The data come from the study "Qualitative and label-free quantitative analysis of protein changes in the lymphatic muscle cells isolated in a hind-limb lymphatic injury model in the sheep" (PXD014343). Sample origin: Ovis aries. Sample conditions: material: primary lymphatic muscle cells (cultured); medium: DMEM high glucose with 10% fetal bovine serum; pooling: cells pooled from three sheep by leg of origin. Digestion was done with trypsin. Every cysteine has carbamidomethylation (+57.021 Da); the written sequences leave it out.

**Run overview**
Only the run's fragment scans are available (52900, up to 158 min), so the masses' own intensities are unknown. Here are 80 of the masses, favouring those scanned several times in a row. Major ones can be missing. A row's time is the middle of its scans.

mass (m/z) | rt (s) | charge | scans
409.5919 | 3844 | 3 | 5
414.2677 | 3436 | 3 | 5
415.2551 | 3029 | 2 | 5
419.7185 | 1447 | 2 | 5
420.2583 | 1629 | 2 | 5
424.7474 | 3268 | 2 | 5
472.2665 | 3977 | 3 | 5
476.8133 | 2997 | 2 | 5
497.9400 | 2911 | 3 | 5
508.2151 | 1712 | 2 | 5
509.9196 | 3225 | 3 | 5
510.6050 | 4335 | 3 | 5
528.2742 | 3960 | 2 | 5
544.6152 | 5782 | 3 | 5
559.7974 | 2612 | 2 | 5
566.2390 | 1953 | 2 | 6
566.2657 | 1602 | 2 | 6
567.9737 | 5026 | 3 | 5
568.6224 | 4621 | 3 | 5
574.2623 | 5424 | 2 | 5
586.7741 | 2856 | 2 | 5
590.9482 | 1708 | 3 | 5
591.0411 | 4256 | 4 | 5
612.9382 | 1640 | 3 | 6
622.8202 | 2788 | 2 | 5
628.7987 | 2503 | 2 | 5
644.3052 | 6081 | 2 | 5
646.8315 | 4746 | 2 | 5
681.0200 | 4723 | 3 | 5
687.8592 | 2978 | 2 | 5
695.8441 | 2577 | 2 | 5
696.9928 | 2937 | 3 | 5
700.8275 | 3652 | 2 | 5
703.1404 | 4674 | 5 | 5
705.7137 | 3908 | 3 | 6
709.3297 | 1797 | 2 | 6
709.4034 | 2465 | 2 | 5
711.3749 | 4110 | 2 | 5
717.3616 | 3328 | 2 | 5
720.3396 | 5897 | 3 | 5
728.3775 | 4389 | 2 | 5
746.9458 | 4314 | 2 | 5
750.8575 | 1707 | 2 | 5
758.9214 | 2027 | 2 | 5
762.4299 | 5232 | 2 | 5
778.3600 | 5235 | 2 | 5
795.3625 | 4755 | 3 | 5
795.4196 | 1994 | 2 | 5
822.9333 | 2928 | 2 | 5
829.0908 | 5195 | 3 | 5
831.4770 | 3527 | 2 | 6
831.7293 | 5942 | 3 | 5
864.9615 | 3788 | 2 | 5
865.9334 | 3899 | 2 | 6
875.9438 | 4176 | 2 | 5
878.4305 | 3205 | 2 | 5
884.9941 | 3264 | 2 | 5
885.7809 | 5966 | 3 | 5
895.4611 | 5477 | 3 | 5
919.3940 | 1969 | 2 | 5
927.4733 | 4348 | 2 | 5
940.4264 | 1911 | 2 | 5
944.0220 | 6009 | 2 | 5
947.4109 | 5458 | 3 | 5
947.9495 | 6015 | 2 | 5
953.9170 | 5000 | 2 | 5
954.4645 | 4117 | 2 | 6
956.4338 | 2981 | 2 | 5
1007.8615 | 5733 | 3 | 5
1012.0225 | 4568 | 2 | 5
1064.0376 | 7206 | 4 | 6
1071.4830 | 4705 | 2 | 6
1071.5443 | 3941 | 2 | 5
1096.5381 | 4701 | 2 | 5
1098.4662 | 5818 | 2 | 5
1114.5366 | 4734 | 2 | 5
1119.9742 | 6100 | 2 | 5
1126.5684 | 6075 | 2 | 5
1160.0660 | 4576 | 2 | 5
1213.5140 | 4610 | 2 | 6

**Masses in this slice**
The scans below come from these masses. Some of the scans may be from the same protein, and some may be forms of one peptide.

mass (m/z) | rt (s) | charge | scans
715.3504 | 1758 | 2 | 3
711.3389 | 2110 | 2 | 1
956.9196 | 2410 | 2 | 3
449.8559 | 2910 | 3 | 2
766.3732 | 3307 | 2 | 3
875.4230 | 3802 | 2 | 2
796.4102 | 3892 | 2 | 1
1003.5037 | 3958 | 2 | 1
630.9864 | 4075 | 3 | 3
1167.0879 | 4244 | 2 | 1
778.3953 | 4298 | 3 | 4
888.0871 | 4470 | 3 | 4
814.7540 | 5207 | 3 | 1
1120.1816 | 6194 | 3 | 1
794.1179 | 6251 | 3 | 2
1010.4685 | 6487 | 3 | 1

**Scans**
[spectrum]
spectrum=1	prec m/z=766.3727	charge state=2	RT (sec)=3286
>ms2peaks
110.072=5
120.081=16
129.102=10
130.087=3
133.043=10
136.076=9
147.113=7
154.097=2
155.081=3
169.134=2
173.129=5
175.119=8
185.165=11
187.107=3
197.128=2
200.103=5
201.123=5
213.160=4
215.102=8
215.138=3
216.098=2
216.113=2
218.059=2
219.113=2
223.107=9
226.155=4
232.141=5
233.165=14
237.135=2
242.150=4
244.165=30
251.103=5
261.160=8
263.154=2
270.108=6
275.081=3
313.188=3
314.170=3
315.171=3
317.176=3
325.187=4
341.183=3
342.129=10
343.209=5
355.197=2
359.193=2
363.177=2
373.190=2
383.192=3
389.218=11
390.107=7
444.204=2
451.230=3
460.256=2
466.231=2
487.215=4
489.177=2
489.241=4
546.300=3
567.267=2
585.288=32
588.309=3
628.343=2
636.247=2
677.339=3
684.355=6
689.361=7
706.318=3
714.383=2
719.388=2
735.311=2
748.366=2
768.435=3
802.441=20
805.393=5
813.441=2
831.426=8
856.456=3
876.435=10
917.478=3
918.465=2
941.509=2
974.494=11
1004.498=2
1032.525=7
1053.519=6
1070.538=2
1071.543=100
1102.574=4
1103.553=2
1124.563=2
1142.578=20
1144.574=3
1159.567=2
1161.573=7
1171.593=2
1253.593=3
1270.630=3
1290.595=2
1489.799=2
Marked peaks: 147.113 y1 +K | 244.165 y2 +P | 359.193 y3 +D | 585.288 y5 +PE | 684.355 y6 +V | 831.426 y7 +F | 1159.567 y11 | 213.160 b2 +VL | 373.190 b3 +C | 129.102 y1-H2O | 130.087 y1-NH3 | 226.155 y2-H2O | 341.183 y3-H2O | 185.165 a2 | 275.081 int(CGG) | 342.129 int(PED) | 390.107 int(CGGD) | 120.081 immonium F | 133.043 immonium C(cam)
Best hit: VLCGGDVFVPEDPK (90%)
Protein: 4-trimethylaminobutyraldehyde dehydrogenase (JEQ12_001131, A0A836D8J5)
Probable second peptide in the scan: GWEEGVAQMSVGQR, 2+, precursor 767.36. Ions: 175.119 y1 | 546.300 y5 | 677.339 y6 | 805.393 y7 | 876.435 y8 | 1032.525 y10 | 1161.573 y11

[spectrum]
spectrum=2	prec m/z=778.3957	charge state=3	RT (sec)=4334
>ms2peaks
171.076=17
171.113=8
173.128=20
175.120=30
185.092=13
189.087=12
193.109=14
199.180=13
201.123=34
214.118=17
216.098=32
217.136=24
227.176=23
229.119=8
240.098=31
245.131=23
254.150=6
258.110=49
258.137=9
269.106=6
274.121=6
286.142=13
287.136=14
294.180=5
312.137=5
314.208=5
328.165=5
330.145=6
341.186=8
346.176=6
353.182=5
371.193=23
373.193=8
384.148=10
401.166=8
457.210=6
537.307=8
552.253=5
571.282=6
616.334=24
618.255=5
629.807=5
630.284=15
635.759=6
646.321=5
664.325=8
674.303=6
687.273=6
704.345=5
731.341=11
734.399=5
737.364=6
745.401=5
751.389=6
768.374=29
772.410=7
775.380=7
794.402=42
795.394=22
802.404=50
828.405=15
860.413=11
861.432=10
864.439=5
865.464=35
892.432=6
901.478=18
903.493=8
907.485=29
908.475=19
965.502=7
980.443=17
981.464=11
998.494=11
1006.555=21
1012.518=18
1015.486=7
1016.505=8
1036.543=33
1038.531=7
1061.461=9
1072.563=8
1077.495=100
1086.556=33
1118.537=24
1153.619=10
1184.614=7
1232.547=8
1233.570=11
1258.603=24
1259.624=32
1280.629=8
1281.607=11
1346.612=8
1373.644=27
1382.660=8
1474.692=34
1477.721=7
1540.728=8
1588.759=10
Marked peaks: 616.334 y5 | 373.193 y6²⁺ +E | 802.404 y7 +G | 901.478 y8 +V | 1086.556 y10 +AN | 1258.603 y12 +GD | 629.807 y12²⁺ | 1373.644 y13 +D | 1474.692 y14 +T | 189.087 b2 +ST | 1588.759 b16 | 998.494 y9-NH3 | 171.076 b2-H2O | 258.110 b3-H2O | 371.193 b4-H2O | 286.142 int(VGE) | 314.208 int(SII)
Best hit: STSIIIMLTDGDANVGESRPEK (90%)
Protein: Inter-alpha-trypsin inhibitor heavy chain 3 (ITIH3, A0AC11CKV9)
Probable second peptide in the scan: SGGEAFVLGEASGFVK, 2+, precursor 777.89. Ions: 537.307 y5 | 794.402 y8 | 907.485 y9 | 1006.555 y10

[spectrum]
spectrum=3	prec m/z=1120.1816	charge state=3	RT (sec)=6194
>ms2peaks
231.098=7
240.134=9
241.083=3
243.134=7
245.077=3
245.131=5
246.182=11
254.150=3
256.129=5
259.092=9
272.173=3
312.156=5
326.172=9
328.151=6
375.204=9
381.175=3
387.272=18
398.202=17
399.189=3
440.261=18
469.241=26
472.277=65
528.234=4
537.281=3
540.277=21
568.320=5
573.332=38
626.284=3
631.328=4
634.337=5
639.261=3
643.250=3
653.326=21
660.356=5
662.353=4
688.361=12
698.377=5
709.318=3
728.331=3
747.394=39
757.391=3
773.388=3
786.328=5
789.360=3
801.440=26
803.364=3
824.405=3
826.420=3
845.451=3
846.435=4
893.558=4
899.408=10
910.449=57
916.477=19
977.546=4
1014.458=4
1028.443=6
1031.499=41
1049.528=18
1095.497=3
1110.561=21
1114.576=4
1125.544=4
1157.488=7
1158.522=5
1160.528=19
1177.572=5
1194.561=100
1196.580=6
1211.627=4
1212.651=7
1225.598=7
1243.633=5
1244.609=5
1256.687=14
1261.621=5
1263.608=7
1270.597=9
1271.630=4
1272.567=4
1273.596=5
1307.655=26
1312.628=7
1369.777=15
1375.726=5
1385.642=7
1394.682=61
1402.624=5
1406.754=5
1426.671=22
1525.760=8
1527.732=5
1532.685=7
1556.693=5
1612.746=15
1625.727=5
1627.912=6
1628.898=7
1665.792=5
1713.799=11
Marked peaks: 246.182 y2 +VK | 472.277 y4 +PE | 573.332 y5 +T | 660.356 y6 +S | 747.394 y7 +S | 910.449 y8 +Y | 1110.561 y10 +SI | 1225.598 y11 +D | 1312.628 y12 +S | 1426.671 y13 +N | 1713.799 y16 +ASE | 375.204 b3 +INF | 773.388 b7 | 1160.528 b10 +EEE | 1273.596 b11 +L | 1402.624 b12 +E | 1625.727 y15-NH3 | 1556.693 y28-H2O²⁺ | 1014.458 b9-NH3 | 326.172 int(PEV) | 328.151 int(PET) | 399.189 int(PETA) | 528.234 int(PETAE)
Best hit: INFPETAEEELEEIASENSDSIYSSTPEVK selected as M+1 (95%)
Protein: Serine/threonine kinase receptor associated protein (STRAP, A0AC11AUQ8)

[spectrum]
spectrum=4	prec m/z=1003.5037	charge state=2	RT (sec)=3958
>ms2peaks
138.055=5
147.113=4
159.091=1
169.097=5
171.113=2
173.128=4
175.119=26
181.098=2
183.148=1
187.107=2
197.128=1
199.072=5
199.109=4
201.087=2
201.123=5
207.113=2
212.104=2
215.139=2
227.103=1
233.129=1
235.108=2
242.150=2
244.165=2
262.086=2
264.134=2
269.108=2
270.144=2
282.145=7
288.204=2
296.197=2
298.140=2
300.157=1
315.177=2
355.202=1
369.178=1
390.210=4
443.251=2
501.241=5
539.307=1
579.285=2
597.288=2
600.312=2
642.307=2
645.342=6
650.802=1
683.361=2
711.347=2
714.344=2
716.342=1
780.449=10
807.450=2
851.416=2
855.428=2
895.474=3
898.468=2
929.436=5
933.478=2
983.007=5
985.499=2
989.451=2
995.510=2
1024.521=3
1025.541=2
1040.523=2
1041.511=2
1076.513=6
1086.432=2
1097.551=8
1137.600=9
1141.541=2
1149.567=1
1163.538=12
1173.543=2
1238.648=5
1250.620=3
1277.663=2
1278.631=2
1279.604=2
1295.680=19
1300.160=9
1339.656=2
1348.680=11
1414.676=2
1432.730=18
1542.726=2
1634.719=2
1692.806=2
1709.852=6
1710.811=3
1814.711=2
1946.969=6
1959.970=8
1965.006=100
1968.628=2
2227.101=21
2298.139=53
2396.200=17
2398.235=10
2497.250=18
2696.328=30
Marked peaks: 175.119 y1 +R | 288.204 y2 +L | 539.307 y4 +NH | 780.449 y6 +QL | 895.474 y7 +D | 1024.521 y8 +E | 1137.600 y9 +L | 1238.648 y10 +T | 1295.680 y11 +G | 1432.730 y12 +H | 1692.806 y14 +EM | 201.123 b2 +IS | 443.251 b4 +IE | 711.347 b6 +MH | 1277.663 y11-H2O | 1278.631 y11-NH3 | 296.197 b3-H2O | 851.416 b8-H2O | 173.128 a2
Best hit: ISIEMHGTLEDQLNHLR (90%)
Protein: Uncharacterized protein (JEQ12_018405, A0A6P7E9J3)

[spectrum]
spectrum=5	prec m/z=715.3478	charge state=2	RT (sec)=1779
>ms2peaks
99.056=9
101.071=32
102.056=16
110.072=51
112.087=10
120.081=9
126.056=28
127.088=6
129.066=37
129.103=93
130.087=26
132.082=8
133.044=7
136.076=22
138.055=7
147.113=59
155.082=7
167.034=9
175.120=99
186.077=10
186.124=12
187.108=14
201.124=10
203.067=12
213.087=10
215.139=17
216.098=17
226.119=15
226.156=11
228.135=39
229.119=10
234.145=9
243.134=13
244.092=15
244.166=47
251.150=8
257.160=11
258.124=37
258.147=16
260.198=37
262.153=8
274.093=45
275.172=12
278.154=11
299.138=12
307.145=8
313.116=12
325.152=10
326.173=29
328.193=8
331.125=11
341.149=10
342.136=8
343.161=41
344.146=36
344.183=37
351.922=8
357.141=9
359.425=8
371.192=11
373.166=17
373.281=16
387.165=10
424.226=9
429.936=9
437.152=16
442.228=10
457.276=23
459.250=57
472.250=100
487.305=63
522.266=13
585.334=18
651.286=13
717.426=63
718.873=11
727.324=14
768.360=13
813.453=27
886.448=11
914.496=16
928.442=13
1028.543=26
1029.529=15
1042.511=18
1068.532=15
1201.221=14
Marked peaks: 147.113 y1 +K | 244.166 y2 +P | 472.250 y5 +GGN | 585.334 y6 +I | 813.453 y8 +DL | 914.496 y9 +T | 1028.543 y10 +N | 129.066 b2 +GA | 216.098 b3 +S | 331.125 b4 +D | 129.103 y1-H2O | 130.087 y1-NH3 | 226.156 y2-H2O | 313.116 b4-H2O | 101.071 a2 | 228.135 int(IGG)
Best hit: GASDANTDLIGGNPK (99%)
Protein: Uncharacterized protein (SLC16A1, A0AC11BRF8)

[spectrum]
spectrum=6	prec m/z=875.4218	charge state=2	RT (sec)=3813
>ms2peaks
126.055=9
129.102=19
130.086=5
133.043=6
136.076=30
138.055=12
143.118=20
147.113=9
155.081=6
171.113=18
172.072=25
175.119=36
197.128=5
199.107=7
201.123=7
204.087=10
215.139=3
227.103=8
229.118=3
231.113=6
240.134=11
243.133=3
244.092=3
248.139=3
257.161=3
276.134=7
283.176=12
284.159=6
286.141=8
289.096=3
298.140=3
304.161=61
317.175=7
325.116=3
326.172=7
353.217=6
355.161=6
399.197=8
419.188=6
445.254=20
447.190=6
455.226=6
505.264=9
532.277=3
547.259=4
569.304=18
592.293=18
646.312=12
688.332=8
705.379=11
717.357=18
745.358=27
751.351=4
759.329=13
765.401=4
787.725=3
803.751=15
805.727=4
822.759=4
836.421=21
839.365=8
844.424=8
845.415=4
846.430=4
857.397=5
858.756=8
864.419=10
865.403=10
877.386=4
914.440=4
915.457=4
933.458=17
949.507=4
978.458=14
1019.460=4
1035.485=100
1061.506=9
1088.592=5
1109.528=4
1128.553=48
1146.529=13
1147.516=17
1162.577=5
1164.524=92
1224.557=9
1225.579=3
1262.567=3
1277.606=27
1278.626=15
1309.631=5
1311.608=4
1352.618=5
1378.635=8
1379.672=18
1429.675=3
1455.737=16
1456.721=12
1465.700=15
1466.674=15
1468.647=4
Marked peaks: 175.119 y1 +R | 304.161 y2 +E | 419.188 y3 +D | 532.277 y4 +I | 646.312 y5 +N | 717.357 y6 +A | 864.419 y7 +F | 978.458 y8 +N | 1035.485 y9 +G | 1164.524 y10 +E | 1277.606 y11 +I | 1378.635 y12 +T | 1465.700 y13 +S | 172.072 b2 +GN | 1146.529 y10-H2O | 1147.516 y10-NH3 | 355.161 b4-NH3 | 455.226 b5-H2O | 569.304 b6-NH3 | 1429.675 b14-NH3 | 257.161 a3 | 197.128 int(TI-H2O) | 201.123 int(LS) | 215.139 int(TI) | 229.118 int(ID) | 243.133 int(IE)
Best hit: GNLSTIEGNFANIDER (99%)
Protein: Dynactin subunit 2 (DCTN2, A0AC11DWI2)

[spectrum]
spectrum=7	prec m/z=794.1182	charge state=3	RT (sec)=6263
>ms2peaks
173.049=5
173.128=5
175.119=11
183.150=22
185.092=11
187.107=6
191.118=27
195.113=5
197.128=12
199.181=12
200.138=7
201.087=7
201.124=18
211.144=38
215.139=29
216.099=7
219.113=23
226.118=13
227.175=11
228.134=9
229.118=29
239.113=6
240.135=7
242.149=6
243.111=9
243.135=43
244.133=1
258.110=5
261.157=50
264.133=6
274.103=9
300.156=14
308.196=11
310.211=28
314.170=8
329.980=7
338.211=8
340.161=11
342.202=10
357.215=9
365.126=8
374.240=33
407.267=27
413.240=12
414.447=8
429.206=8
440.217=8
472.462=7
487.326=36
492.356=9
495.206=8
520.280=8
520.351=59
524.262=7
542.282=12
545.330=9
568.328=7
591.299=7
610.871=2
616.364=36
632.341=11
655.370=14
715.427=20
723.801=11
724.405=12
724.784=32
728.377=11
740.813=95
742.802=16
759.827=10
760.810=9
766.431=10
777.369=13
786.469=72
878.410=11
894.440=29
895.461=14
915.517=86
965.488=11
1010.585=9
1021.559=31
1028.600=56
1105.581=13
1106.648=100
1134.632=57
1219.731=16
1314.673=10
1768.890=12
Marked peaks: 261.157 y2 +NK | 374.240 y3 +I | 487.326 y4 +I | 616.364 y5 +E | 715.427 y6 +V | 786.469 y7 +A | 915.517 y8 +E | 1028.600 y9 +L | 219.113 b2 +FA | 244.133 y2-NH3 | 357.215 y3-NH3 | 1010.585 y9-H2O | 724.405 b13-H2O²⁺ | 191.118 a2 | 300.156 int(EAV) | 308.196 int(PPL) | 310.211 int(PLV) | 314.170 int(LEA) | 342.202 int(VEI) | 407.267 int(PPLV) | 413.240 int(LEAV) | 520.351 int(PPLVI)
Best hit: FAPPLVIKEDEILEAVEIINK (90%)
Protein: Ornithine aminotransferase (OAT, A0AC11ECE1)

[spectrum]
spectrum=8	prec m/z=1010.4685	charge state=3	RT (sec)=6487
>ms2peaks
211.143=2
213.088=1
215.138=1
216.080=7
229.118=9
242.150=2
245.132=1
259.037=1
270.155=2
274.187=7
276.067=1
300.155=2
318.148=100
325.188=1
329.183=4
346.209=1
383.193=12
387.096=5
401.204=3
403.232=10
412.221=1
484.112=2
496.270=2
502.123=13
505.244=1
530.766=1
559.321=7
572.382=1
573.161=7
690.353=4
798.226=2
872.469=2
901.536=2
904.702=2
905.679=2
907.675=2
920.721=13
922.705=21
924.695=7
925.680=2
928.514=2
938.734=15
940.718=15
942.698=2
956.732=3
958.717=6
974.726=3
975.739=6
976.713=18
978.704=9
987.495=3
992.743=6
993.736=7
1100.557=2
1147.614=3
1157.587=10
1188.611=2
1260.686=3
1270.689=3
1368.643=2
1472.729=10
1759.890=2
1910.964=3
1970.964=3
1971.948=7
Marked peaks: 346.209 y3 +QAK | 572.382 y5 +LL | 901.536 y8 +TVE | 1147.614 y10 +MD | 1260.686 y11 +L | 276.067 b2 +CD | 387.096 b3 +Q[Ammonia-loss] | 502.123 b4 +D | 573.161 b5 +A | 329.183 y3-NH3 | 484.112 b4-H2O | 798.226 b7-NH3
Best hit: CDQ[Ammonia-loss]DAQNPLSAGLQGACLMDTVELLQAK (40%)
Protein: Dynactin subunit 2 (DCTN2, A0AC11DWI2), if the peptide is right

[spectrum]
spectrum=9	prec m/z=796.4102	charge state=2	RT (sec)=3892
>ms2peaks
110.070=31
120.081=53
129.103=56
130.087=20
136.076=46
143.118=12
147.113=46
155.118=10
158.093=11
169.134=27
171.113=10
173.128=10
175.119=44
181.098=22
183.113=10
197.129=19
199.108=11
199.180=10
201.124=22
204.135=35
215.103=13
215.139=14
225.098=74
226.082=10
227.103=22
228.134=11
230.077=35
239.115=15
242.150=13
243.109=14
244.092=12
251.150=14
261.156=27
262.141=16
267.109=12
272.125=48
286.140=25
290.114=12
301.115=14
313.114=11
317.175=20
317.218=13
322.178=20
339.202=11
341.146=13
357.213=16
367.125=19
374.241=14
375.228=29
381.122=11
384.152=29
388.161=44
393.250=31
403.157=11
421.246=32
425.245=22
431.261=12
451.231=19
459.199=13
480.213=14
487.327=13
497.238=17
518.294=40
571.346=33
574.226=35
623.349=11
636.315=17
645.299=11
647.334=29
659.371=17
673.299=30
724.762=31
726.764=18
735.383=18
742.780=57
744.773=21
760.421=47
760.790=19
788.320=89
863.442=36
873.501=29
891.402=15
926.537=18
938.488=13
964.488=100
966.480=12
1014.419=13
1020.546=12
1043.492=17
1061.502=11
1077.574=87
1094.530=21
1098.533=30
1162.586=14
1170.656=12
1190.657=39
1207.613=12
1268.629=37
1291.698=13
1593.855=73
Marked peaks: 175.119 y1 +R | 636.315 y5 | 735.383 y6 +V | 863.442 y7 +Q | 964.488 y8 +T | 1077.574 y9 +L | 1190.657 y10 +L | 1291.698 y11 +T | 230.077 b2 +DN | 301.115 b3 +A | 158.093 y1-NH3 | 384.152 b4-H2O | 497.238 b5-H2O | 938.488 b9-H2O
Best hit: DNATLLTQVQTTMR (99%)
Protein: Dynactin subunit 2 (DCTN2, A0AC11DWI2)
Probable second peptide in the scan: SHYADVDPENQNFLLESNLGK, 3+, precursor 797.38. Ions: 147.113 y1 | 204.135 y2 | 225.098 b2 | 317.218 y3 | 388.161 b3 | 431.261 y4 | 459.199 b4 | 518.294 y5 | 574.226 b5 | 647.334 y6 | 673.299 b6 | 760.421 y7 | 788.320 b7 | 873.501 y8 | 1014.419 b9

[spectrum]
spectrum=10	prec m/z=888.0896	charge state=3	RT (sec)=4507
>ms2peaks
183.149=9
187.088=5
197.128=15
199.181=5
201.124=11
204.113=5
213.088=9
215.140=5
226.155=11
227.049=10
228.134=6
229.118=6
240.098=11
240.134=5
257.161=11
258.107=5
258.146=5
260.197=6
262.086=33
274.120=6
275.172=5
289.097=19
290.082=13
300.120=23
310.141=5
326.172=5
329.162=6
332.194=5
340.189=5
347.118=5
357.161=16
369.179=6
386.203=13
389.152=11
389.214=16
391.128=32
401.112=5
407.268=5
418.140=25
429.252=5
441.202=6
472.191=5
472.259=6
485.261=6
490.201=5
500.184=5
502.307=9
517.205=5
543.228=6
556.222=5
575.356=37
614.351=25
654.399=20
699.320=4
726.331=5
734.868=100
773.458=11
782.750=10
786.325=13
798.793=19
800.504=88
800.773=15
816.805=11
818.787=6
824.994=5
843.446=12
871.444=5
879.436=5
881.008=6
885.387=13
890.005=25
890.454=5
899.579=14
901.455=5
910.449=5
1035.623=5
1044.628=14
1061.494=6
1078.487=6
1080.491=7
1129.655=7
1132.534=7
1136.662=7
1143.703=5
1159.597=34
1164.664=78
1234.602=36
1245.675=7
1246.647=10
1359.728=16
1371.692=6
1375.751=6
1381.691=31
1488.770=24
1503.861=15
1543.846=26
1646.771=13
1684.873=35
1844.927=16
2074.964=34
Marked peaks: 260.197 y2 +LK | 407.268 y3 +F | 575.356 y5 +PA | 800.504 y7 +PK | 899.579 y8 +V | 1129.655 y10 +TE | 1359.728 y12 +DD | 1488.770 y13 +E | 1684.873 y15 +PV | 1844.927 y16 +C | 262.086 b2 +TC | 391.128 b3 +E | 490.201 b4 +V | 472.191 b4-H2O | 543.228 b5-H2O | 326.172 int(PVE) | 329.162 int(AAW) | 357.161 int(CPV) | 389.152 int(CEV) | 429.252 int(PAFL) | 441.202 int(PVED) | 556.222 int(PVEDD) | 654.399 int(PKPAFL)
Best hit: TCEVAAWCPVEDDTEVPKPAFLK (99%)
Protein: P2X purinoceptor (JEQ12_007284, A0A6P3EBN6)

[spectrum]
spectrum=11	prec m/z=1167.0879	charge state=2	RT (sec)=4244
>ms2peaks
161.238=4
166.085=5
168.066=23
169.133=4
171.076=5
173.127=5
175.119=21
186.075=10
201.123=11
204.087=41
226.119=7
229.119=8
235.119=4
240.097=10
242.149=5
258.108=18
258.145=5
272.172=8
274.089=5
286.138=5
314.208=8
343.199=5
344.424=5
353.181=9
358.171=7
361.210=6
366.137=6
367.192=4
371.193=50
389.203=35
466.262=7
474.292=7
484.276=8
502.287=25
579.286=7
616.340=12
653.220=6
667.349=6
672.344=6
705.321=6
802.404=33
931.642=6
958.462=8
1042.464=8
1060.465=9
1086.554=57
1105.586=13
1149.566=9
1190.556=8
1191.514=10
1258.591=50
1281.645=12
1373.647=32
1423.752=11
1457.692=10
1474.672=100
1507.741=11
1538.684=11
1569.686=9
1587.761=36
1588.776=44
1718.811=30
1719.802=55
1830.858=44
Same neutral mass as scan 2, at another charge. Shared peaks include that scan's b16, y5, y7, y10, y12 and y14.
Marked peaks: 616.340 y5 | 802.404 y7 +GE | 1086.554 y10 +ANV | 1258.591 y12 +GD | 1474.672 y14 +TD | 1587.761 y15 +L | 1718.811 y16 +M | 389.203 b4 | 502.287 b5 +I | 1588.776 b16 | 258.145 y2-H2O | 171.076 b2-H2O | 258.108 b3-H2O | 371.193 b4-H2O | 484.276 b5-H2O | 361.210 a4 | 474.292 a5 | 173.127 int(SI-CO) | 201.123 int(SI) | 286.138 int(VGE) | 314.208 int(SII) | 1719.802 y16 13C
Best hit: STSIIIMLTDGDANVGESRPEK (99%)
Protein: Inter-alpha-trypsin inhibitor heavy chain 3 (ITIH3, A0AC11CKV9)

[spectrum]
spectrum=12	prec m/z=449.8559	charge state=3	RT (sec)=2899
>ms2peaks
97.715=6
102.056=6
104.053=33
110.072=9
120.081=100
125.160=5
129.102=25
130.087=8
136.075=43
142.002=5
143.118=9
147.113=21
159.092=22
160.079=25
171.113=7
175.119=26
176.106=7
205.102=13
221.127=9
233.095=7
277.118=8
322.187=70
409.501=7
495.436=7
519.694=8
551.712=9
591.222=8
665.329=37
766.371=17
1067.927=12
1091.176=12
Marked peaks: nothing assigned
Best hit: no peptide assigned

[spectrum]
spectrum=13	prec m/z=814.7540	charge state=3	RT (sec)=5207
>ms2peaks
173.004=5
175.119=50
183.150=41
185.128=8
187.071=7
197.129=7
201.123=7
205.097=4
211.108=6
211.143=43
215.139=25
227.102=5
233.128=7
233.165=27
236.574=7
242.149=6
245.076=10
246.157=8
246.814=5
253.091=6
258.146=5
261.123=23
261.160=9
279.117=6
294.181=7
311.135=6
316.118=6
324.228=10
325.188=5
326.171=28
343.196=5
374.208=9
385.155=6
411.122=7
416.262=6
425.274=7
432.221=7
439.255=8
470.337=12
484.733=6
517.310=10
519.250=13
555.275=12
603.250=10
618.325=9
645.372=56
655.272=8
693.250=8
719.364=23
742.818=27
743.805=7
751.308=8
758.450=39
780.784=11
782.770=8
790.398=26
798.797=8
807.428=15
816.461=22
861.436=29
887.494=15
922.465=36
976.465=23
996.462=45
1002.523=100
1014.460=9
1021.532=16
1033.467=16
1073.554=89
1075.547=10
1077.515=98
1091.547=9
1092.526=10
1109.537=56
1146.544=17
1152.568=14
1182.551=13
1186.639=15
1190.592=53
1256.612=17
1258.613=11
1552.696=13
Marked peaks: 175.119 y1 +R | 246.157 y2 +A | 416.262 y4 +GL | 517.310 y5 +T | 645.372 y6 +Q | 758.450 y7 +I | 887.494 y8 +E | 1002.523 y9 +D | 1073.554 y10 +A | 1186.639 y11 +I | 996.462 b8 | 1109.537 b9 +L | 555.275 b9²⁺ | 1256.612 b10 +F | 385.155 b3-H2O | 1092.526 b9-NH3 | 215.139 a2 | 242.149 int(GLA) | 325.188 int(IQT-H2O) | 343.196 int(IQT)
Best hit: ELCTQHQVLFIADEIQTGLAR (99%)
Protein: Ornithine aminotransferase (OAT, A0AC11ECE1)

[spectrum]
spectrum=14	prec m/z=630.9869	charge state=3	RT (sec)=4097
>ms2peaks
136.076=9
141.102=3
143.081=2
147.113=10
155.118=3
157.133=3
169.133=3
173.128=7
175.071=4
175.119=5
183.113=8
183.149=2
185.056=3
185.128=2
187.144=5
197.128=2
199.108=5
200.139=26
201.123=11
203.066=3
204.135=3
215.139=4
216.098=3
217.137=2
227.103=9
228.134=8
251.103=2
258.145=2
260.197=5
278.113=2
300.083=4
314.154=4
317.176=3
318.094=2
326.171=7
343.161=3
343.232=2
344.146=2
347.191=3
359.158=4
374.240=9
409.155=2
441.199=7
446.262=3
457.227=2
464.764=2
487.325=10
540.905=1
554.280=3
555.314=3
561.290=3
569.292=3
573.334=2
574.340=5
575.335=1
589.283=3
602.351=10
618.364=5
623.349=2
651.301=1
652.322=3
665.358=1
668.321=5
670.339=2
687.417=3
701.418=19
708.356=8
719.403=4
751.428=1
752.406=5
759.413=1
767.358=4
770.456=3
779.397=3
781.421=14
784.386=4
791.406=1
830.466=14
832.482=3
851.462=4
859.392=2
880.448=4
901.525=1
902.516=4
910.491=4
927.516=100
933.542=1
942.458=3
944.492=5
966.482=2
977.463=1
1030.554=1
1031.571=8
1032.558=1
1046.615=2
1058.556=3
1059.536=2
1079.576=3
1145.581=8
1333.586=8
Marked peaks: 147.113 y1 +K | 347.191 y3 +AE | 446.262 y4 +V | 561.290 y5 +D | 708.356 y6 +F | 779.397 y7 +A | 880.448 y8 +T | 554.280 y10²⁺ +LN | 359.158 b3 +KDD | 569.292 b5 +PL | 670.339 b6 +T | 784.386 b7 +N | 258.145 y2-H2O | 977.463 y9-NH3 | 227.103 b2-NH3 | 652.322 b6-H2O | 767.358 b7-NH3
Best hit: KDDPLTNLNTAFDVAEK (90%)
Protein: Uncharacterized protein (JEQ12_018405, A0A6P7E9J3)

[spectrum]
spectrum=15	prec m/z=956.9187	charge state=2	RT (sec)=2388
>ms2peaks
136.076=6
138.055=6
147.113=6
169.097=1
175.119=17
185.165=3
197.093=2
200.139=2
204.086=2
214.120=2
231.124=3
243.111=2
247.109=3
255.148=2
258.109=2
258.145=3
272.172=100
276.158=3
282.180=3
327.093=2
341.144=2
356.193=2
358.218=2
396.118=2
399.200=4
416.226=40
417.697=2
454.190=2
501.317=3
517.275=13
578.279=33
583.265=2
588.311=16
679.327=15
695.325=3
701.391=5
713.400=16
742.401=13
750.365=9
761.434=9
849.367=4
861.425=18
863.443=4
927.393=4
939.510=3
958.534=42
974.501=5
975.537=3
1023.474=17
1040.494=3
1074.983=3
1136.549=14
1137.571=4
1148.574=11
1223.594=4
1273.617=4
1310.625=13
Marked peaks: nothing assigned
Best hit: unassigned

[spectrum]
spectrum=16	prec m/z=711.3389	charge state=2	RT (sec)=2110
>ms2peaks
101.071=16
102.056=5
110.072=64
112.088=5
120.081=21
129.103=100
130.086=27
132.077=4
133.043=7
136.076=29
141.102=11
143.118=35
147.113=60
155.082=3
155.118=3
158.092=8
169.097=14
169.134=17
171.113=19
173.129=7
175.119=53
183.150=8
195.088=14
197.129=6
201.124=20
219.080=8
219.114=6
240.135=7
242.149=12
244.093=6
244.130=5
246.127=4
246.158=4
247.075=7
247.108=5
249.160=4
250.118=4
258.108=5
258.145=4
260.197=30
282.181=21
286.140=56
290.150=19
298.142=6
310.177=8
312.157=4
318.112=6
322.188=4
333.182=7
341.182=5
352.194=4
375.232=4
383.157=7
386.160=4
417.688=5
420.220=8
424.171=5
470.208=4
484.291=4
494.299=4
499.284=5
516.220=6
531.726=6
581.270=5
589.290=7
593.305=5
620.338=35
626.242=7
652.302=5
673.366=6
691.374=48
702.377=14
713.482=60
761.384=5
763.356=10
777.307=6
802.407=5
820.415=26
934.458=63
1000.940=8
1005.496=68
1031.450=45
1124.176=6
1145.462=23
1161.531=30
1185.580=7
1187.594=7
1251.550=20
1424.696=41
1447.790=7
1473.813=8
Marked peaks: 175.119 y1 +R | 246.158 y2 +A | 420.220 y4 +SS | 620.338 y6 +SL | 691.374 y7 +A | 820.415 y8 +E | 934.458 y9 +N | 1005.496 y10 +A | 171.113 b2 +AV | 286.140 b3 +D | 158.092 y1-NH3 | 673.366 y7-H2O | 802.407 y8-H2O | 470.208 b5-H2O | 143.118 a2 | 258.145 a3 | 318.112 int(DMA) | 102.056 immonium E | 112.088 immonium R-NH3
Best hit: AVDMANEASLSSAR (99%)
Protein: Abhydrolase domain containing 11 (ABHD11, A0AC11C9R9)

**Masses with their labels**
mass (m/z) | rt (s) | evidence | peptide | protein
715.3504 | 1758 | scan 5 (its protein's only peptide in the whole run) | GASDANTDLIGGNPK | SLC16A1 (rests on one peptide)
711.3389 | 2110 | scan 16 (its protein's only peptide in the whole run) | AVDMANEASLSSAR | ABHD11 (rests on one peptide)
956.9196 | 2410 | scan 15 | no label | -
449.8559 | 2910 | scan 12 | no label | -
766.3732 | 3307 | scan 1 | VLCGGDVFVPEDPK | 4-trimethylaminobutyraldehyde dehydrogenase (A0A836D8J5)
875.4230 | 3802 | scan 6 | GNLSTIEGNFANIDER | DCTN2
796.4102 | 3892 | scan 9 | DNATLLTQVQTTMR | DCTN2
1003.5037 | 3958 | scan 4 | ISIEMHGTLEDQLNHLR | Uncharacterized protein (A0A6P7E9J3)
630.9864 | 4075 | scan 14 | KDDPLTNLNTAFDVAEK | Uncharacterized protein (A0A6P7E9J3)
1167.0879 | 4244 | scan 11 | STSIIIMLTDGDANVGESRPEK | ITIH3
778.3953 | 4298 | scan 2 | STSIIIMLTDGDANVGESRPEK | ITIH3
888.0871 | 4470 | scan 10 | TCEVAAWCPVEDDTEVPKPAFLK | P2X purinoceptor (A0A6P3EBN6)
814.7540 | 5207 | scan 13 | ELCTQHQVLFIADEIQTGLAR | OAT
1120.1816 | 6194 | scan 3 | INFPETAEEELEEIASENSDSIYSSTPEVK selected as M+1 | STRAP
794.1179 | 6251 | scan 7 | FAPPLVIKEDEILEAVEIINK | OAT
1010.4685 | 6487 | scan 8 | CDQ[Ammonia-loss]DAQNPLSAGLQGACLMDTVELLQAK (only a guess) | DCTN2, if the peptide is right

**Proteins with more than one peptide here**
- Scans 4 and 14: 2 peptides of Uncharacterized protein (JEQ12_018405, A0A6P7E9J3). These scans cover residues 198-214 and 656-672 of its 914 residues.
- Scans 6 and 9: 2 peptides of Dynactin subunit 2 (DCTN2, A0AC11DWI2). These scans cover residues 368-397 of its 427 residues. Scan 8 may belong here too.
- Scans 7 and 13: 2 peptides of Ornithine aminotransferase (OAT, A0AC11ECE1). These scans cover residues 312-332 and 475-495 of its 500 residues.